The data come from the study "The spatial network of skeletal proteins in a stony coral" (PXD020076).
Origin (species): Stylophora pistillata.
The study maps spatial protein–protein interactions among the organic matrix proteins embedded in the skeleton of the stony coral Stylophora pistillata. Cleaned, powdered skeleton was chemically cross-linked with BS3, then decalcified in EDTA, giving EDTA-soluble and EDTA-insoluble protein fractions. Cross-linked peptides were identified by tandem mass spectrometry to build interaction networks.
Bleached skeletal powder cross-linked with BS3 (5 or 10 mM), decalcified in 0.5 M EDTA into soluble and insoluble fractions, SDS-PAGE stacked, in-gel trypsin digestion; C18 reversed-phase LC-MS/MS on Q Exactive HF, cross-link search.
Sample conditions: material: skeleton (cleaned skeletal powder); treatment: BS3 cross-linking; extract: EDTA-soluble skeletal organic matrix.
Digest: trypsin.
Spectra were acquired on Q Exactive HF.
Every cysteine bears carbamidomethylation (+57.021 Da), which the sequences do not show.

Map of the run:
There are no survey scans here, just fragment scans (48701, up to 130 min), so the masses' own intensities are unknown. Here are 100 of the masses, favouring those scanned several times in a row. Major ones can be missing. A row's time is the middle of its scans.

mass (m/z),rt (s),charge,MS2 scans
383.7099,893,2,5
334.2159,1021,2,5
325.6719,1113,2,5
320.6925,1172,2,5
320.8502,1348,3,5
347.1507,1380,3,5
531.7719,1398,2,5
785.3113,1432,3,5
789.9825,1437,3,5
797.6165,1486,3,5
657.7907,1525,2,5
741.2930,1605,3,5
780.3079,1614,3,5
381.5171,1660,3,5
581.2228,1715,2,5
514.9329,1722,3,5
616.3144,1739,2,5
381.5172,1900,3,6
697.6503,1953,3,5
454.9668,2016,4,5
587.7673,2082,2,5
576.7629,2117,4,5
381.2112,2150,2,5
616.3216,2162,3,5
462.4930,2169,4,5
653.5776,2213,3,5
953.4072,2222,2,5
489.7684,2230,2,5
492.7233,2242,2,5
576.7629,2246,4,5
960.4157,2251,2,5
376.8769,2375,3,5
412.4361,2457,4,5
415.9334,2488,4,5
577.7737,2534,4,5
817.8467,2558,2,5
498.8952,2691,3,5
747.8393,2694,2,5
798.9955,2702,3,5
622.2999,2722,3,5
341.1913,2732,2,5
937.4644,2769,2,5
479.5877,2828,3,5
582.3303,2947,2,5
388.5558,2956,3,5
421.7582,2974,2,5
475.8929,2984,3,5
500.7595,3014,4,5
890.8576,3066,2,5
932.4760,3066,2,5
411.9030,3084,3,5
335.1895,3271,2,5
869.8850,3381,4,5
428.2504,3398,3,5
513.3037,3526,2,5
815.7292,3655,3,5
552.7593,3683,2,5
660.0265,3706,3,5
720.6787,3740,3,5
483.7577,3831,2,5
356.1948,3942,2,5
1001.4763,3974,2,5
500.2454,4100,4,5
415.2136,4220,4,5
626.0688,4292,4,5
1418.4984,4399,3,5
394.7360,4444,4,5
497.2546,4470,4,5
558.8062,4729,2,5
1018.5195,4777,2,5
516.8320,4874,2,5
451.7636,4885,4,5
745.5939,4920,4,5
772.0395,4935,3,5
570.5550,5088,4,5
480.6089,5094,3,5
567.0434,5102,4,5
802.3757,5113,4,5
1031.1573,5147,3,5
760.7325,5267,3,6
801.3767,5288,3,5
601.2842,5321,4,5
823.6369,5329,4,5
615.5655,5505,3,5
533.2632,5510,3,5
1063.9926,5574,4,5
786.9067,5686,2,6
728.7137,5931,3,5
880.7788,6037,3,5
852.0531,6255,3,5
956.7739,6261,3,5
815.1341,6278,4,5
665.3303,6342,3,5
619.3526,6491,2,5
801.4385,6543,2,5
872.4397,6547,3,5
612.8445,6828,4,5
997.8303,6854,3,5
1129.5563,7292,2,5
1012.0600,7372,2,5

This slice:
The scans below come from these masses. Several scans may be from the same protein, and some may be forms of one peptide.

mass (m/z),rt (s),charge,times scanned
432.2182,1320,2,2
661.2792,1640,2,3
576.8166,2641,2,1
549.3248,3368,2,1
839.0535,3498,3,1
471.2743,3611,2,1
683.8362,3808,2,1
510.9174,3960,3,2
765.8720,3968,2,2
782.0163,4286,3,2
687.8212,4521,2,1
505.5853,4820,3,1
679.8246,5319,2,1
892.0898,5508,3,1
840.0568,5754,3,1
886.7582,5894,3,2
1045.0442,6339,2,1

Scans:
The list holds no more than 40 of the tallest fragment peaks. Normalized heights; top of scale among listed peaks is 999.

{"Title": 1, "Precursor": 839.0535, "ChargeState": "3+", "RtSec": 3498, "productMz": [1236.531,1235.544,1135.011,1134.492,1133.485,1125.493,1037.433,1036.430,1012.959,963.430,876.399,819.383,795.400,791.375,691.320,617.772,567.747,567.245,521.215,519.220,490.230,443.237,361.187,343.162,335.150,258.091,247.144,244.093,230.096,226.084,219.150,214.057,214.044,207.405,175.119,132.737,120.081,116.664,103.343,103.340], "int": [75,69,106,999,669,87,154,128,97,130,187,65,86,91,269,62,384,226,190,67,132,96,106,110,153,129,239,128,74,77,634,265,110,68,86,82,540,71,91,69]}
Call: FLNEVNCKSSGQICGQGLGECR as its M+2 isotope
Reliability: 90%
Source protein: a variant or close relative of Uncharacterized protein (AWC38_SpisGene13927, A0A2B4RVF2)
Interpreted peaks:
| m/z | ion |
|---|---|
| 120.081 | Imm-F |
| 691.320 | y6 |
| 521.215 | y4 |
| 876.399 | y8 |
| 1037.433 | y9 M+1 |
| 335.150 | y2 |
| 1036.430 | y9 |
| 343.162 | int(NEV) |
| 175.119 | y1 |
| 819.383 | y7 |

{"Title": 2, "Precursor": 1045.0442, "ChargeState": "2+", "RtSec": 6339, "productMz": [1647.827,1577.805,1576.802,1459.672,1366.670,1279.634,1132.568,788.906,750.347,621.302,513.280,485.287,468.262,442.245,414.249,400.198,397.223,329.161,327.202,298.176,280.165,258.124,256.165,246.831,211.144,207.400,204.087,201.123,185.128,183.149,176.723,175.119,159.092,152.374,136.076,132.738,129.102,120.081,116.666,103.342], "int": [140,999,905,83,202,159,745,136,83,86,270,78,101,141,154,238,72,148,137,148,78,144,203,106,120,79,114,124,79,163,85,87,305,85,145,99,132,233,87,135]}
Call: LAAWAPLSFPATLESGACVK
Reliability: 90%
Source protein: Uncharacterized protein (AWC38_SpisGene13927, A0A2B4RVF2)
Interpreted peaks:
| m/z | ion |
|---|---|
| 1577.805 | y15 M+1 |
| 1576.802 | y15 |
| 1132.568 | y11 |
| 159.092 | Imm-W |
| 513.280 | b5 |
| 400.198 | int(AAWA) |
| 120.081 | Imm-F |
| 256.165 | b3 |
| 1366.670 | y13 |
| 183.149 | int(PL-CO) |
| 1279.634 | y12 |
| 414.249 | a4 |
| 329.161 | int(AAW) |
| 298.176 | int(PLS) |
| 258.124 | int(AW) |
| 442.245 | b4 |
| 1647.827 | y16 |
| 788.906 | y15^2+ |
| 129.102 | y1-H2O |
| 201.123 | int(LS) |
| 211.144 | int(PL) |
| 468.262 | int(WAPL) |
| 621.302 | y6 |
| 750.347 | y7 |
| 185.128 | b2 |
| 280.165 | int(PLS-H2O) |
| 485.287 | a5 |

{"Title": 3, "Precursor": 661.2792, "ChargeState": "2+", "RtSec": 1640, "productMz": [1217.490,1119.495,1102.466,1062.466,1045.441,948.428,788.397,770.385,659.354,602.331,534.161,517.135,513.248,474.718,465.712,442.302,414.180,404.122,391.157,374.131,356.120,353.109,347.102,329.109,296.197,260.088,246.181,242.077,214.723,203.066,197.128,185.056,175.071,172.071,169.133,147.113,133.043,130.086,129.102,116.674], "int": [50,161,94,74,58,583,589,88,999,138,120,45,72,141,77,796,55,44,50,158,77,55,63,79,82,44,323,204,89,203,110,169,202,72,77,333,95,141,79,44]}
Call: DSGNCEGCPVVK
Reliability: 99%
Source protein: Uncharacterized protein (AWC38_SpisGene13927, A0A2B4RVF2)
Interpreted peaks:
| m/z | ion |
|---|---|
| 659.354 | y6 |
| 442.302 | y4 |
| 788.397 | y7 |
| 948.428 | y8 |
| 147.113 | y1 |
| 246.181 | y2 |
| 242.077 | b3-H2O |
| 203.066 | b2 |
| 175.071 | a2 |
| 185.056 | b2-H2O |
| 1119.495 | y10 |
| 374.131 | b4 |
| 130.086 | y1-NH3 |
| 474.718 | y8^2+ |
| 602.331 | y5 |
| 534.161 | b5 |
| 197.128 | int(PV) |
| 133.043 | Imm-C(cam) |
| 1102.466 | y10-NH3 |
| 770.385 | y7-H2O |
| 296.197 | int(PVV) |
| 129.102 | y1-H2O |
| 356.120 | b4-H2O |
| 465.712 | y8-H2O^2+ |
| 169.133 | int(PV-CO) |
| 1062.466 | y9 |
| 172.071 | int(GN) |
| 347.102 | int(CEG) |
| 1045.441 | y9-NH3 |
| 414.180 | int(GCPV) |
| 517.135 | b5-NH3 |
| 404.122 | int(NCE) |
| 260.088 | b3 |

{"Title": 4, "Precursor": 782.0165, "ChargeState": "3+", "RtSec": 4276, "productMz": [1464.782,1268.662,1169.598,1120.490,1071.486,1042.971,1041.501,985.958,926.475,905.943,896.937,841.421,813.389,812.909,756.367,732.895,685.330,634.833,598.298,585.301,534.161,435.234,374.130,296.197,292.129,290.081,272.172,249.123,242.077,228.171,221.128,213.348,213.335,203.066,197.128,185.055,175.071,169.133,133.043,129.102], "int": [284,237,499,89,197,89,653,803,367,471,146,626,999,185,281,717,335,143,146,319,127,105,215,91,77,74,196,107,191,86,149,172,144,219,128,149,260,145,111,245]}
Compared with scan 3, this peptide measures about 1022.48 Da heavier. Recurring here: scan 3's b2, b4 and b5. Shifted by that mass, divided by the ion's charge: scan 3's y1 to 1169.598 (y10 here), y2 to 1268.662 (y11 here), y4 to 1464.782 (y13 here), y8^2+ to 985.958 (y17^2+ here).
Call: DSGNCEGCPVVKDLGASYYPR
Reliability: 99%
Source protein: Uncharacterized protein (AWC38_SpisGene13927, A0A2B4RVF2)
Interpreted peaks:
| m/z | ion |
|---|---|
| 813.389 | y7 |
| 985.958 | y17^2+ |
| 732.895 | y13^2+ |
| 1041.501 | y9 |
| 841.421 | y15^2+ |
| 1169.598 | y10 |
| 905.943 | y16^2+ |
| 926.475 | y8 |
| 685.330 | y5 |
| 585.301 | y10^2+ |
| 1464.782 | y13 |
| 756.367 | y6 |
| 175.071 | a2 |
| 1268.662 | y11 |
| 203.066 | b2 |
| 374.130 | b4 |
| 1071.486 | y19^2+ |
| 272.172 | y2 |
| 242.077 | b3-H2O |
| 812.909 | y14^2+ |
| 185.055 | b2-H2O |
| 896.937 | y16-H2O^2+ |
| 598.298 | y4 |
| 169.133 | int(PV-CO) |
| 634.833 | y11^2+ |
| 197.128 | int(PV) |
| 534.161 | b5 |
| 133.043 | Imm-C(cam) |
| 435.234 | y3 |
| 296.197 | int(PVV) |
| 1042.971 | y18^2+ |
| 228.171 | int(VK) |
| 290.081 | int(CE) |

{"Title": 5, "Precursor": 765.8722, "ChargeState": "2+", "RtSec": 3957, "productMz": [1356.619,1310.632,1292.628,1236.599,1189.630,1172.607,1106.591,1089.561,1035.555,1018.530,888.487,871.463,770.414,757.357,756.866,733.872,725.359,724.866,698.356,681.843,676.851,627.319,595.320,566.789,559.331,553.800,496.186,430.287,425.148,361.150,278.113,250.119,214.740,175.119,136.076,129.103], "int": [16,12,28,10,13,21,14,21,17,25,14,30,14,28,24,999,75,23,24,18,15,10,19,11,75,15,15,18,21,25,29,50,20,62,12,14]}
Call: NYM[Oxidation]AFTLDEVRR
Reliability: 99%
Source protein: Uncharacterized protein (AWC38_SpisGene13927, A0A2B4RVF2)
Interpreted peaks:
| m/z | ion |
|---|---|
| 733.872 | precursor-CH4SO^2+ |
| 559.331 | y4 |
| 175.119 | y1 |
| 250.119 | a2 |
| 871.463 | y7-NH3 |
| 278.113 | b2 |
| 757.357 | precursor-NH3^2+ |
| 1292.628 | b11-CH4SO |
| 1018.530 | y8-NH3 |
| 361.150 | b3-CH4SO |
| 756.866 | precursor-H2O^2+ |
| 425.148 | b3 |
| 1089.561 | y9-NH3 |
| 595.320 | y10-CH4SO^2+ |
| 430.287 | y3 |
| 1035.555 | y8 |
| 1356.619 | b11 |
| 553.800 | y9^2+ |
| 496.186 | b4 |
| 770.414 | y6-NH3 |
| 888.487 | y7 |
| 1106.591 | y9 |
| 1189.630 | y10-CH4SO |
| 136.076 | Imm-Y |
| 627.319 | y10^2+ |
| 1236.599 | y10-NH3 |

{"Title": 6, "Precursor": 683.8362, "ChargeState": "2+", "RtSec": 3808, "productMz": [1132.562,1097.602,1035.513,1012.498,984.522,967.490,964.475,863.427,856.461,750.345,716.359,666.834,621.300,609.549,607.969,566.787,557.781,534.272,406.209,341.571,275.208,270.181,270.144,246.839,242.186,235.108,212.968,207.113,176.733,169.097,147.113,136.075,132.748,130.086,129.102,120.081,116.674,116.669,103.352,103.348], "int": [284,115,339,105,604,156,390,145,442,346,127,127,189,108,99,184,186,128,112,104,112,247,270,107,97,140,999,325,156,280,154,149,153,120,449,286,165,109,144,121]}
Compared with scan 2, this peptide measures about 722.42 Da lighter. The peaks in common include scan 2's y6, y7 and y11.
Call: SFPATLESGACVK
Reliability: 99%
Source protein: Uncharacterized protein (AWC38_SpisGene13927, A0A2B4RVF2)
Interpreted peaks:
| m/z | ion |
|---|---|
| 129.102 | y1-H2O |
| 964.475 | y9 |
| 750.345 | y7 |
| 1035.513 | y10 |
| 207.113 | a2 |
| 120.081 | Imm-F |
| 1132.562 | y11 |
| 270.144 | int(PAT) |
| 621.300 | y6 |
| 557.781 | y11-H2O^2+ |
| 566.787 | y11^2+ |
| 147.113 | y1 |
| 863.427 | y8 |
| 235.108 | b2 |
| 534.272 | y5 |
| 130.086 | y1-NH3 |
| 406.209 | y3 |

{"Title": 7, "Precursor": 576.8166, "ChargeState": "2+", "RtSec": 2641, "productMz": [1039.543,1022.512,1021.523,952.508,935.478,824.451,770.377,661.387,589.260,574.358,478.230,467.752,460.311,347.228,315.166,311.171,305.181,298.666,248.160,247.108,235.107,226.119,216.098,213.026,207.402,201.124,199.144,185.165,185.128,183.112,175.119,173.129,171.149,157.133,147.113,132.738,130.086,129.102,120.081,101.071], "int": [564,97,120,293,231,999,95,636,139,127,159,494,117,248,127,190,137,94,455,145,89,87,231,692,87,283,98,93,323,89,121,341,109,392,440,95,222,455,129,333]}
Call: LSQYSNIVTK
Reliability: 99%
Source protein: Uncharacterized protein (AWC38_SpisGene18351, A0A2B4RM50)
Interpreted peaks:
| m/z | ion |
|---|---|
| 824.451 | y7 |
| 661.387 | y6 |
| 1039.543 | y9 |
| 467.752 | y8-H2O^2+ |
| 129.102 | y1-H2O |
| 248.160 | y2 |
| 147.113 | y1 |
| 173.129 | a2 |
| 101.071 | Imm-Q |
| 952.508 | y8 |
| 201.124 | b2 |
| 347.228 | y3 |
| 935.478 | y8-NH3 |
| 216.098 | int(SQ) |
| 130.086 | y1-NH3 |
| 311.171 | b3-H2O |
| 478.230 | int(YSNI) |
| 315.166 | int(SNI) |
| 574.358 | y5 |
| 1021.523 | y9-H2O |
| 460.311 | y4 |
| 1022.512 | y9-NH3 |
| 183.112 | b2-H2O |

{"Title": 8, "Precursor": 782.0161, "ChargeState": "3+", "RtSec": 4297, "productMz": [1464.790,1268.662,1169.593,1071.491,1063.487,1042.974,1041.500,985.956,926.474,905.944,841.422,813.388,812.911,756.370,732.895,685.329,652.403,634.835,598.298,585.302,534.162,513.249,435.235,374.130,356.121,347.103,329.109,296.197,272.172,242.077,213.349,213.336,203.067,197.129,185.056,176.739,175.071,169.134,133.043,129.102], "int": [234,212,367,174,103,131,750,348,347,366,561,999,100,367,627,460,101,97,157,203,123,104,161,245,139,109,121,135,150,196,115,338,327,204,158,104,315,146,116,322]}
The same precursor as scan 4 and at about the same time. Recurring here: that scan's y13, y13^2+, y14^2+, y15^2+, y16^2+, y17^2+, y18^2+ and y19^2+.
Call: DSGNCEGCPVVKDLGASYYPR
Reliability: 99%
Source protein: Uncharacterized protein (AWC38_SpisGene13927, A0A2B4RVF2)
Interpreted peaks:
| m/z | ion |
|---|---|
| 813.388 | y7 |
| 1041.500 | y9 |
| 732.895 | y13^2+ |
| 841.422 | y15^2+ |
| 685.329 | y5 |
| 1169.593 | y10 |
| 756.370 | y6 |
| 905.944 | y16^2+ |
| 985.956 | y17^2+ |
| 926.474 | y8 |
| 203.067 | b2 |
| 175.071 | a2 |
| 374.130 | b4 |
| 1464.790 | y13 |
| 1268.662 | y11 |
| 197.129 | int(PV) |
| 585.302 | y10^2+ |
| 242.077 | b3-H2O |
| 1071.491 | y19^2+ |
| 435.235 | y3 |
| 185.056 | b2-H2O |
| 598.298 | y4 |
| 272.172 | y2 |
| 169.134 | int(PV-CO) |
| 356.121 | b4-H2O |
| 296.197 | int(PVV) |
| 1042.974 | y18^2+ |
| 534.162 | b5 |
| 133.043 | Imm-C(cam) |
| 347.103 | int(CEG) |
| 652.403 | int(PVVKDL) |
| 812.911 | y14^2+ |
| 634.835 | y11^2+ |

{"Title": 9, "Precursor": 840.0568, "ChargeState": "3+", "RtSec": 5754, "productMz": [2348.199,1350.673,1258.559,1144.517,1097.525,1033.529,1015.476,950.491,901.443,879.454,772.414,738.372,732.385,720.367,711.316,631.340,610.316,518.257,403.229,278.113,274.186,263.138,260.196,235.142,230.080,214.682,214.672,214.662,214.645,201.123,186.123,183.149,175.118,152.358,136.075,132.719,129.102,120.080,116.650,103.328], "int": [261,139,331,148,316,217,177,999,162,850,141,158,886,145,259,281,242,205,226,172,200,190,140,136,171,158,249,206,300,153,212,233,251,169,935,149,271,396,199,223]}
Call: LN[Deamidated]GGGPLGAYNENYM[Oxidation]AFTLDEVR
Reliability: 90%
Source protein: Uncharacterized protein (AWC38_SpisGene13927, A0A2B4RVF2)
Interpreted peaks:
| m/z | ion |
|---|---|
| 950.491 | y8 |
| 136.075 | Imm-Y |
| 732.385 | y6 |
| 879.454 | y7 |
| 120.080 | Imm-F |
| 1258.559 | b13 |
| 1097.525 | y9 |
| 631.340 | y5 |
| 175.118 | y1 |
| 610.316 | b7 |
| 403.229 | y3 |
| 1033.529 | y9-CH4SO |
| 518.257 | y4 |
| 274.186 | y2 |
| 1015.476 | b11 |
| 278.113 | int(YN) |
| 901.443 | b10 |
| 738.372 | b9 |
| 201.123 | a2 |
| 1144.517 | b12 |
| 720.367 | b9-H2O |

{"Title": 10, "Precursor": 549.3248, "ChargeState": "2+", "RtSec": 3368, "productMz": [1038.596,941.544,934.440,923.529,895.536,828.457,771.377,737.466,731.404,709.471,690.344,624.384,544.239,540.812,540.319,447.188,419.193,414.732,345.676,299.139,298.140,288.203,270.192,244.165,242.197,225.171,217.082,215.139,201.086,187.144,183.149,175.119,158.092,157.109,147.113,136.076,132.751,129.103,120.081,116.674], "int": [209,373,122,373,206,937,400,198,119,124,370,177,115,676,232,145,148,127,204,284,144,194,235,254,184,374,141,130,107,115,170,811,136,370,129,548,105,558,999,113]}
Call: RIPSIGIGER
Reliability: 99%
Source protein: Uncharacterized protein (AWC38_SpisGene18351, A0A2B4RM50)
Interpreted peaks:
| m/z | ion |
|---|---|
| 828.457 | y8 |
| 175.119 | y1 |
| 540.812 | precursor-NH3^2+ |
| 923.529 | b9 |
| 941.544 | y9 |
| 157.109 | y1-H2O |
| 270.192 | b2 |
| 540.319 | precursor-H2O^2+ |
| 895.536 | a9 |
| 737.466 | b7 |
| 242.197 | a2 |
| 624.384 | b6 |
| 158.092 | y1-NH3 |
| 414.732 | y8^2+ |
| 709.471 | a7 |
| 731.404 | y7 |

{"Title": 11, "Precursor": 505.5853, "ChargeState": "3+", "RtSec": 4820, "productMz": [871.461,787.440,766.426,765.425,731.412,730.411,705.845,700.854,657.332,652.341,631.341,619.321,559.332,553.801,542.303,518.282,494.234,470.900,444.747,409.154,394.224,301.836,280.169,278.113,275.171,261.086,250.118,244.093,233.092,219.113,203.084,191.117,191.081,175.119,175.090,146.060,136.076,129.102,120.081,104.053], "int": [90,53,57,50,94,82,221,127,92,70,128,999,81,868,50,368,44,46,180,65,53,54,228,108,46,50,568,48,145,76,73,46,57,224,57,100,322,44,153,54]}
Compared with scan 5, this peptide measures about 16.00 Da lighter. Shared peaks include scan 5's b2, y1, y4 and y9^2+. Shifted by that mass, divided by the ion's charge: that scan's b3 to 409.154, y10^2+ to 619.321.
Call: NYMAFTLDEVRR
Reliability: 99%
Source protein: Uncharacterized protein (AWC38_SpisGene13927, A0A2B4RVF2)
Interpreted peaks:
| m/z | ion |
|---|---|
| 619.321 | y10^2+ |
| 553.801 | y9^2+ |
| 250.118 | a2 |
| 518.282 | y8^2+ |
| 136.076 | Imm-Y |
| 280.169 | y4^2+ |
| 175.119 | y1 |
| 444.747 | y7^2+ |
| 120.081 | Imm-F |
| 700.854 | y11^2+ |
| 278.113 | b2 |
| 657.332 | y5-NH3 |
| 871.461 | y7-NH3 |
| 559.332 | y4 |
| 219.113 | int(AF) |
| 203.084 | int(MA) |
| 409.154 | b3 |
| 175.090 | int(MA-CO) |
| 104.053 | Imm-M |
| 787.440 | y6 |
| 394.224 | y6^2+ |
| 542.303 | y4-NH3 |
| 261.086 | b2-NH3 |
| 191.117 | int(AF-CO) |

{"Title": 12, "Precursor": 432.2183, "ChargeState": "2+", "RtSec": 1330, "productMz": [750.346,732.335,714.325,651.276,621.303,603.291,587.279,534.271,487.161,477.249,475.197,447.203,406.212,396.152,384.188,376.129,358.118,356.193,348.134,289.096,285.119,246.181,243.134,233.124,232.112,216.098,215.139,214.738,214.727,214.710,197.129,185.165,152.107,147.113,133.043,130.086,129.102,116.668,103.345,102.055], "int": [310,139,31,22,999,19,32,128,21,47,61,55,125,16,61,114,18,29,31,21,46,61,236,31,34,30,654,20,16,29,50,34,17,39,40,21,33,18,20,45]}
Relative to scan 6, the neutral mass is about 503.24 Da lighter. Shared peaks include scan 6's y1, y3, y5, y6 and y7.
Call: LESGACVK
Reliability: 99%
Source protein: Uncharacterized protein (AWC38_SpisGene13927, A0A2B4RVF2)
Interpreted peaks:
| m/z | ion |
|---|---|
| 621.303 | y6 |
| 215.139 | a2 |
| 750.346 | y7 |
| 243.134 | b2 |
| 732.335 | y7-H2O |
| 534.271 | y5 |
| 406.212 | y3 |
| 376.129 | int(SGAC) |
| 246.181 | y2 |
| 477.249 | y4 |
| 102.055 | Imm-E |
| 133.043 | Imm-C(cam) |
| 147.113 | y1 |
| 129.102 | y1-H2O |
| 216.098 | int(SGA) |
| 130.086 | y1-NH3 |
| 289.096 | int(GAC) |
| 603.291 | y6-H2O |

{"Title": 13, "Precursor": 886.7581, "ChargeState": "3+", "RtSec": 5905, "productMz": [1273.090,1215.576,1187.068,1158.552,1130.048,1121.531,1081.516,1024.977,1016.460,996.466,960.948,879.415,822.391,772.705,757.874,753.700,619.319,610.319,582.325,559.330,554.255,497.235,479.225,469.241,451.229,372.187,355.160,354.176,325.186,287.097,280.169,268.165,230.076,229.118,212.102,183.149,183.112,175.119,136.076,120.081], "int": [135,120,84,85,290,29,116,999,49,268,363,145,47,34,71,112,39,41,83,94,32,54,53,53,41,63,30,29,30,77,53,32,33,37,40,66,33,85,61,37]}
Relative to scan 11, the neutral mass is about 1143.52 Da heavier. Shared peaks include that scan's y1, y4, y4^2+ and y10^2+.
Call: LN[Deamidated]GGGPLGAYNENYMAFTLDEVRR
Reliability: 99%
Source protein: Uncharacterized protein (AWC38_SpisGene13927, A0A2B4RVF2)
Interpreted peaks:
| m/z | ion |
|---|---|
| 1024.977 | y17^2+ |
| 960.948 | y15^2+ |
| 1130.048 | y19^2+ |
| 996.466 | y16^2+ |
| 879.415 | y14^2+ |
| 1273.090 | y23^2+ |
| 1215.576 | y22^2+ |
| 1081.516 | y18^2+ |
| 559.330 | y4 |
| 175.119 | y1 |
| 1158.552 | y20^2+ |
| 1187.068 | y21^2+ |
| 582.325 | a7 |
| 287.097 | int(N[Deamidated]GGG) |
| 757.874 | y12^2+ |
| 136.076 | Imm-Y |
| 497.235 | b6 |
| 280.169 | y4^2+ |
| 469.241 | a6 |
| 479.225 | b6-H2O |
| 1016.460 | y17-NH3^2+ |
| 822.391 | y13^2+ |
| 610.319 | b7 |
| 212.102 | int(GGP) |
| 619.319 | y10^2+ |
| 229.118 | b2 |
| 120.081 | Imm-F |
| 230.076 | int(N[Deamidated]GG) |
| 268.165 | int(GPL) |
| 325.186 | int(GGPL) |
| 1121.531 | y19-NH3^2+ |

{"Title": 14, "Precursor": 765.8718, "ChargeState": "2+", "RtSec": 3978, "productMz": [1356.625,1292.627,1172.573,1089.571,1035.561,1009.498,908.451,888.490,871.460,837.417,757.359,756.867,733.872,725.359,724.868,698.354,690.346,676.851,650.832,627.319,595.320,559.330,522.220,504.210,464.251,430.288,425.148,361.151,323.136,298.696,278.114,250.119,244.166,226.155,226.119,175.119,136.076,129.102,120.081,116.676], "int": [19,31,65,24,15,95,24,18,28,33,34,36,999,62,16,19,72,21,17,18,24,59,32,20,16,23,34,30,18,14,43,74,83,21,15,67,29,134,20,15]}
Same precursor as scan 5 and at about the same time. The peaks in common include scan 5's b3, b11, y1, y3, y4, y7, y8 and y10^2+.
Call: NYM[Oxidation]AFTLDEVRR
Reliability: 99%
Source protein: Uncharacterized protein (AWC38_SpisGene13927, A0A2B4RVF2)
Interpreted peaks:
| m/z | ion |
|---|---|
| 733.872 | precursor-CH4SO^2+ |
| 250.119 | a2 |
| 175.119 | y1 |
| 559.330 | y4 |
| 278.114 | b2 |
| 756.867 | precursor-H2O^2+ |
| 757.359 | precursor-NH3^2+ |
| 425.148 | b3 |
| 1292.627 | b11-CH4SO |
| 361.151 | b3-CH4SO |
| 136.076 | Imm-Y |
| 871.460 | y7-NH3 |
| 1089.571 | y9-NH3 |
| 595.320 | y10-CH4SO^2+ |
| 430.288 | y3 |
| 120.081 | Imm-F |
| 1356.625 | b11 |
| 627.319 | y10^2+ |
| 888.490 | y7 |
| 1035.561 | y8 |

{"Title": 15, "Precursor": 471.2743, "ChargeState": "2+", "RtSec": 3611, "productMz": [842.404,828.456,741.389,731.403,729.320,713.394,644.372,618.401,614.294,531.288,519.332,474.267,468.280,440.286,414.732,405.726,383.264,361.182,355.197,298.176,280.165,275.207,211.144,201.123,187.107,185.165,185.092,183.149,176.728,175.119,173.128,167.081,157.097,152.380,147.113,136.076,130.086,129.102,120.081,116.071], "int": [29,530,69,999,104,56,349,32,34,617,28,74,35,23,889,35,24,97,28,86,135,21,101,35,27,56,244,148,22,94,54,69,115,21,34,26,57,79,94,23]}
Compared with scan 10, the neutral mass is about 156.10 Da lighter. The peaks in common include scan 10's y1, y7, y8 and y8^2+. Moved by the same mass: that scan's b6 to 468.280 (b5 here).
Call: IPSIGIGER
Reliability: 99%
Source protein: Uncharacterized protein (AWC38_SpisGene18351, A0A2B4RM50)
Interpreted peaks:
| m/z | ion |
|---|---|
| 731.403 | y7 |
| 414.732 | y8^2+ |
| 531.288 | y5 |
| 828.456 | y8 |
| 644.372 | y6 |
| 185.092 | int(PS) |
| 183.149 | a2 |
| 280.165 | b3-H2O |
| 157.097 | int(PS-CO) |
| 211.144 | b2 |
| 361.182 | y3 |
| 175.119 | y1 |
| 298.176 | b3 |
| 474.267 | y4 |
| 167.081 | int(PS-H2O) |
| 713.394 | y7-H2O |
| 173.128 | int(SI-CO) |
| 468.280 | b5 |
| 201.123 | int(SI) |
| 405.726 | y8-H2O^2+ |
| 355.197 | int(PSIG) |
| 440.286 | a5 |

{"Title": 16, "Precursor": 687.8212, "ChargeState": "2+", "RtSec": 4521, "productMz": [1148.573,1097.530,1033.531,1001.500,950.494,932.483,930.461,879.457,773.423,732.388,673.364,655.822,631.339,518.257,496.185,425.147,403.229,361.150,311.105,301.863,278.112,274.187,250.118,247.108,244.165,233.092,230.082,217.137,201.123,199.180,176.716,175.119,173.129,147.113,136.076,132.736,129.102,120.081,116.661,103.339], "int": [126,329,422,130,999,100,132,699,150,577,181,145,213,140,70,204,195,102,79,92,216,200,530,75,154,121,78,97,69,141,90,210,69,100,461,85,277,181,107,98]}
Compared with scan 14, the neutral mass is about 156.10 Da lighter. The peaks in common include scan 14's b2, b3 and y1. Moved by the same mass: scan 14's y3 to 274.187 (y2 here), y4 to 403.229 (y3 here), y7 to 732.388 (y6 here), y8 to 879.457 (y7 here).
Call: NYM[Oxidation]AFTLDEVR
Reliability: 99%
Source protein: Uncharacterized protein (AWC38_SpisGene13927, A0A2B4RVF2)
Interpreted peaks:
| m/z | ion |
|---|---|
| 950.494 | y8 |
| 879.457 | y7 |
| 732.388 | y6 |
| 250.118 | a2 |
| 136.076 | Imm-Y |
| 1033.531 | y9-CH4SO |
| 1097.530 | y9 |
| 278.112 | b2 |
| 631.339 | y5 |
| 175.119 | y1 |
| 425.147 | b3 |
| 274.187 | y2 |
| 403.229 | y3 |
| 120.081 | Imm-F |
| 655.822 | precursor-CH4SO^2+ |
| 518.257 | y4 |
| 361.150 | b3-CH4SO |
| 932.483 | y8-H2O |
| 311.105 | int(YM[Oxidation]) |
| 496.185 | b4 |

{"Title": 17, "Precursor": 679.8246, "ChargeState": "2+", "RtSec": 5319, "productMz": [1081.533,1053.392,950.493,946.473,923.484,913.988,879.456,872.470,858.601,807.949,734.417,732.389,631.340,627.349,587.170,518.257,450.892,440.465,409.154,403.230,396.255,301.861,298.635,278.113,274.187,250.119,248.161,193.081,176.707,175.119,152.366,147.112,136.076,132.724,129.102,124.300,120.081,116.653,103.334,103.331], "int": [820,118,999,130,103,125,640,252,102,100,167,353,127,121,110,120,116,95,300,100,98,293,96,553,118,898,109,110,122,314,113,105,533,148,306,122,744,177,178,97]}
Compared with scan 16, the neutral mass is about 15.99 Da lighter. The peaks in common include scan 16's y1, y2, y3, y4, y5, y6, y7 and y8. Shifted by that mass: scan 16's b3 to 409.154, y9 to 1081.533.
Call: NYMAFTLDEVR
Reliability: 99%
Source protein: Uncharacterized protein (AWC38_SpisGene13927, A0A2B4RVF2)
Interpreted peaks:
| m/z | ion |
|---|---|
| 950.493 | y8 |
| 250.119 | a2 |
| 1081.533 | y9 |
| 120.081 | Imm-F |
| 879.456 | y7 |
| 278.113 | b2 |
| 136.076 | Imm-Y |
| 732.389 | y6 |
| 175.119 | y1 |
| 409.154 | b3 |
| 631.340 | y5 |
| 518.257 | y4 |
| 274.187 | y2 |
| 403.230 | y3 |

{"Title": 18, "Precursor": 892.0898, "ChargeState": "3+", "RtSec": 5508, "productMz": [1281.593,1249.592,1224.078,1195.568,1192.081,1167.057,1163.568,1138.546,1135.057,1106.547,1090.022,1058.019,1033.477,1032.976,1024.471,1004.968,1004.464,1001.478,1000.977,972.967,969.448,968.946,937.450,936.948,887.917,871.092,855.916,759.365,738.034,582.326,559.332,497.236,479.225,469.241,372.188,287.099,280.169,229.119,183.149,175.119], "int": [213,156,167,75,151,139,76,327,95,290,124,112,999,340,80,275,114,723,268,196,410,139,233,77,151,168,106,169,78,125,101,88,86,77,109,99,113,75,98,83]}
Call: LNGGGPLGAYNEN[Deamidated]YM[Oxidation]AFTLDEVRR
Reliability: 20%
Could also be: LNGGGPLGAYN[Deamidated]ENYM[Oxidation]AFTLDEVRR, probability 15%; LN[Deamidated]GGGPLGAYNENYM[Oxidation]AFTLDEVRR, probability 10%; something unlisted, probability 55%
Same sequence; the site is what is uncertain.
Source protein: Uncharacterized protein (AWC38_SpisGene13927, A0A2B4RVF2), if the peptide is right
Interpreted peaks (first sequence):
| m/z | ion |
|---|---|
| 1033.477 | y17^2+ |
| 1001.478 | y17-CH4SO^2+ |
| 969.448 | y15^2+ |
| 1138.546 | y19^2+ |
| 1106.547 | y19-CH4SO^2+ |
| 1004.968 | y16^2+ |
| 937.450 | y15-CH4SO^2+ |
| 972.967 | y16-CH4SO^2+ |
| 1224.078 | y22^2+ |
| 887.917 | y14^2+ |
| 1192.081 | y22-CH4SO^2+ |
| 1167.057 | y20^2+ |
| 1090.022 | y18^2+ |
| 280.169 | y4^2+ |
| 1058.019 | y18-CH4SO^2+ |
| 855.916 | y14-CH4SO^2+ |
| 559.332 | y4 |
| 1135.057 | y20-CH4SO^2+ |
| 479.225 | b6-NH3 |
| 175.119 | y1 |
| 1024.471 | y17-H2O^2+ |
| 1163.568 | y21-CH4SO^2+ |
| 229.119 | int(LD) |
| 1195.568 | y21^2+ |

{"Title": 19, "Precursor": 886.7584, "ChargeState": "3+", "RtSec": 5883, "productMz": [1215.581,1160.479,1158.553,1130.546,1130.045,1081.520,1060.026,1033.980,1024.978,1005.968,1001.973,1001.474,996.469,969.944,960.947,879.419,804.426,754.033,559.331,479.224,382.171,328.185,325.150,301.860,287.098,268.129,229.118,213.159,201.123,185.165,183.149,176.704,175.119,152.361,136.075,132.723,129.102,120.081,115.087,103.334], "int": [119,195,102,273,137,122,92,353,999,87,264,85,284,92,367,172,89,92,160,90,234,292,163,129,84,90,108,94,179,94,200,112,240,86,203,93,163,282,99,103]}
Same precursor as scan 13 and at about the same time. Shared peaks include that scan's y14^2+, y15^2+, y16^2+, y17^2+, y18^2+, y19^2+, y20^2+ and y22^2+.
Call: LN[Deamidated]GGGPLGAYNENYMAFTLDEVRR
Reliability: 90%
Source protein: Uncharacterized protein (AWC38_SpisGene13927, A0A2B4RVF2)
Interpreted peaks:
| m/z | ion |
|---|---|
| 1024.978 | y17^2+ |
| 960.947 | y15^2+ |
| 996.469 | y16^2+ |
| 120.081 | Imm-F |
| 1130.546 | y19^2+ M+1 |
| 175.119 | y1 |
| 382.171 | b5-H2O |
| 136.075 | Imm-Y |
| 201.123 | a2 |
| 879.419 | y14^2+ |
| 325.150 | b4-H2O |
| 559.331 | y4 |
| 1130.045 | y19^2+ |
| 1081.520 | y18^2+ |
| 1215.581 | y22^2+ |
| 229.118 | b2 |
| 1158.553 | y20^2+ |
| 479.224 | b6-H2O |
| 268.129 | b3-H2O |
| 287.098 | int(N[Deamidated]GGG) |

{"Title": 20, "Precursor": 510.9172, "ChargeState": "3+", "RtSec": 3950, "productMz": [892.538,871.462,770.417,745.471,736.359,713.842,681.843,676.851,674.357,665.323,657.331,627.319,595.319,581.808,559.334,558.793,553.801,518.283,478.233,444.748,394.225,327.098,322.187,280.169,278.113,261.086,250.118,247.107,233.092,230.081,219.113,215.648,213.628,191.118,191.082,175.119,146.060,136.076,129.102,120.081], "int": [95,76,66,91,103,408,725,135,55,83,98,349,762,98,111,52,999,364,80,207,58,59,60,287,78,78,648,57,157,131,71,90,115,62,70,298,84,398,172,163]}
Same neutral mass as scan 5, in a different charge state and at about the same time. The peaks in common include that scan's b2, y1, y4, y9^2+ and y10^2+.
Call: NYM[Oxidation]AFTLDEVRR
Reliability: 99%
Source protein: Uncharacterized protein (AWC38_SpisGene13927, A0A2B4RVF2)
Interpreted peaks:
| m/z | ion |
|---|---|
| 553.801 | y9^2+ |
| 595.319 | y10-CH4SO^2+ |
| 250.118 | a2 |
| 136.076 | Imm-Y |
| 518.283 | y8^2+ |
| 627.319 | y10^2+ |
| 175.119 | y1 |
| 280.169 | y4^2+ |
| 444.748 | y7^2+ |
| 120.081 | Imm-F |
| 559.334 | y4 |
| 657.331 | y5-NH3 |
| 215.648 | y3^2+ |
| 261.086 | b2-NH3 |
| 278.113 | b2 |
| 871.462 | y7-NH3 |
| 219.113 | int(AF) |
| 770.417 | y6-NH3 |
| 191.118 | int(AF-CO) |
| 394.225 | y6^2+ |
| 674.357 | y5 |

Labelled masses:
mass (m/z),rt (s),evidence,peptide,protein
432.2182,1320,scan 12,LESGACVK,Uncharacterized protein (A0A2B4RVF2)
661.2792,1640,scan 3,DSGNCEGCPVVK,Uncharacterized protein (A0A2B4RVF2)
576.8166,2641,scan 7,LSQYSNIVTK,Uncharacterized protein (A0A2B4RM50)
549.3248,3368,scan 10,RIPSIGIGER,Uncharacterized protein (A0A2B4RM50)
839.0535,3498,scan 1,FLNEVNCKSSGQICGQGLGECR as its M+2 isotope,a variant or close relative of Uncharacterized protein (A0A2B4RVF2)
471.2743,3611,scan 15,IPSIGIGER,Uncharacterized protein (A0A2B4RM50)
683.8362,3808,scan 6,SFPATLESGACVK,Uncharacterized protein (A0A2B4RVF2)
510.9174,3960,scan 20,NYM[Oxidation]AFTLDEVRR,Uncharacterized protein (A0A2B4RVF2)
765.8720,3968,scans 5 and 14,NYM[Oxidation]AFTLDEVRR,Uncharacterized protein (A0A2B4RVF2)
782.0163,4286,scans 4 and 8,DSGNCEGCPVVKDLGASYYPR,Uncharacterized protein (A0A2B4RVF2)
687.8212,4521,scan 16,NYM[Oxidation]AFTLDEVR,Uncharacterized protein (A0A2B4RVF2)
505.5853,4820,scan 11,NYMAFTLDEVRR,Uncharacterized protein (A0A2B4RVF2)
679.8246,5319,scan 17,NYMAFTLDEVR,Uncharacterized protein (A0A2B4RVF2)
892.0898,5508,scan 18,LNGGGPLGAYNEN[Deamidated]YM[Oxidation]AFTLDEVRR (only a guess),"Uncharacterized protein (A0A2B4RVF2), if the peptide is right"
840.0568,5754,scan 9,LN[Deamidated]GGGPLGAYNENYM[Oxidation]AFTLDEVR,Uncharacterized protein (A0A2B4RVF2)
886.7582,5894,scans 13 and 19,LN[Deamidated]GGGPLGAYNENYMAFTLDEVRR,Uncharacterized protein (A0A2B4RVF2)
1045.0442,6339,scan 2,LAAWAPLSFPATLESGACVK,Uncharacterized protein (A0A2B4RVF2)

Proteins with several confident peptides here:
- Scans 1, 2, 3, 4, 5, 6, 8, 9, 11, 12, 13, 14, 16, 17, 19 and 20: 10 peptides of Uncharacterized protein (AWC38_SpisGene13927, A0A2B4RVF2) or of its close relatives. Scan 18 may belong here too.
- Scans 7, 10 and 15: 3 peptides of Uncharacterized protein (AWC38_SpisGene18351, A0A2B4RM50). These scans cover residues 936-945 and 981-990 of its 2122 residues.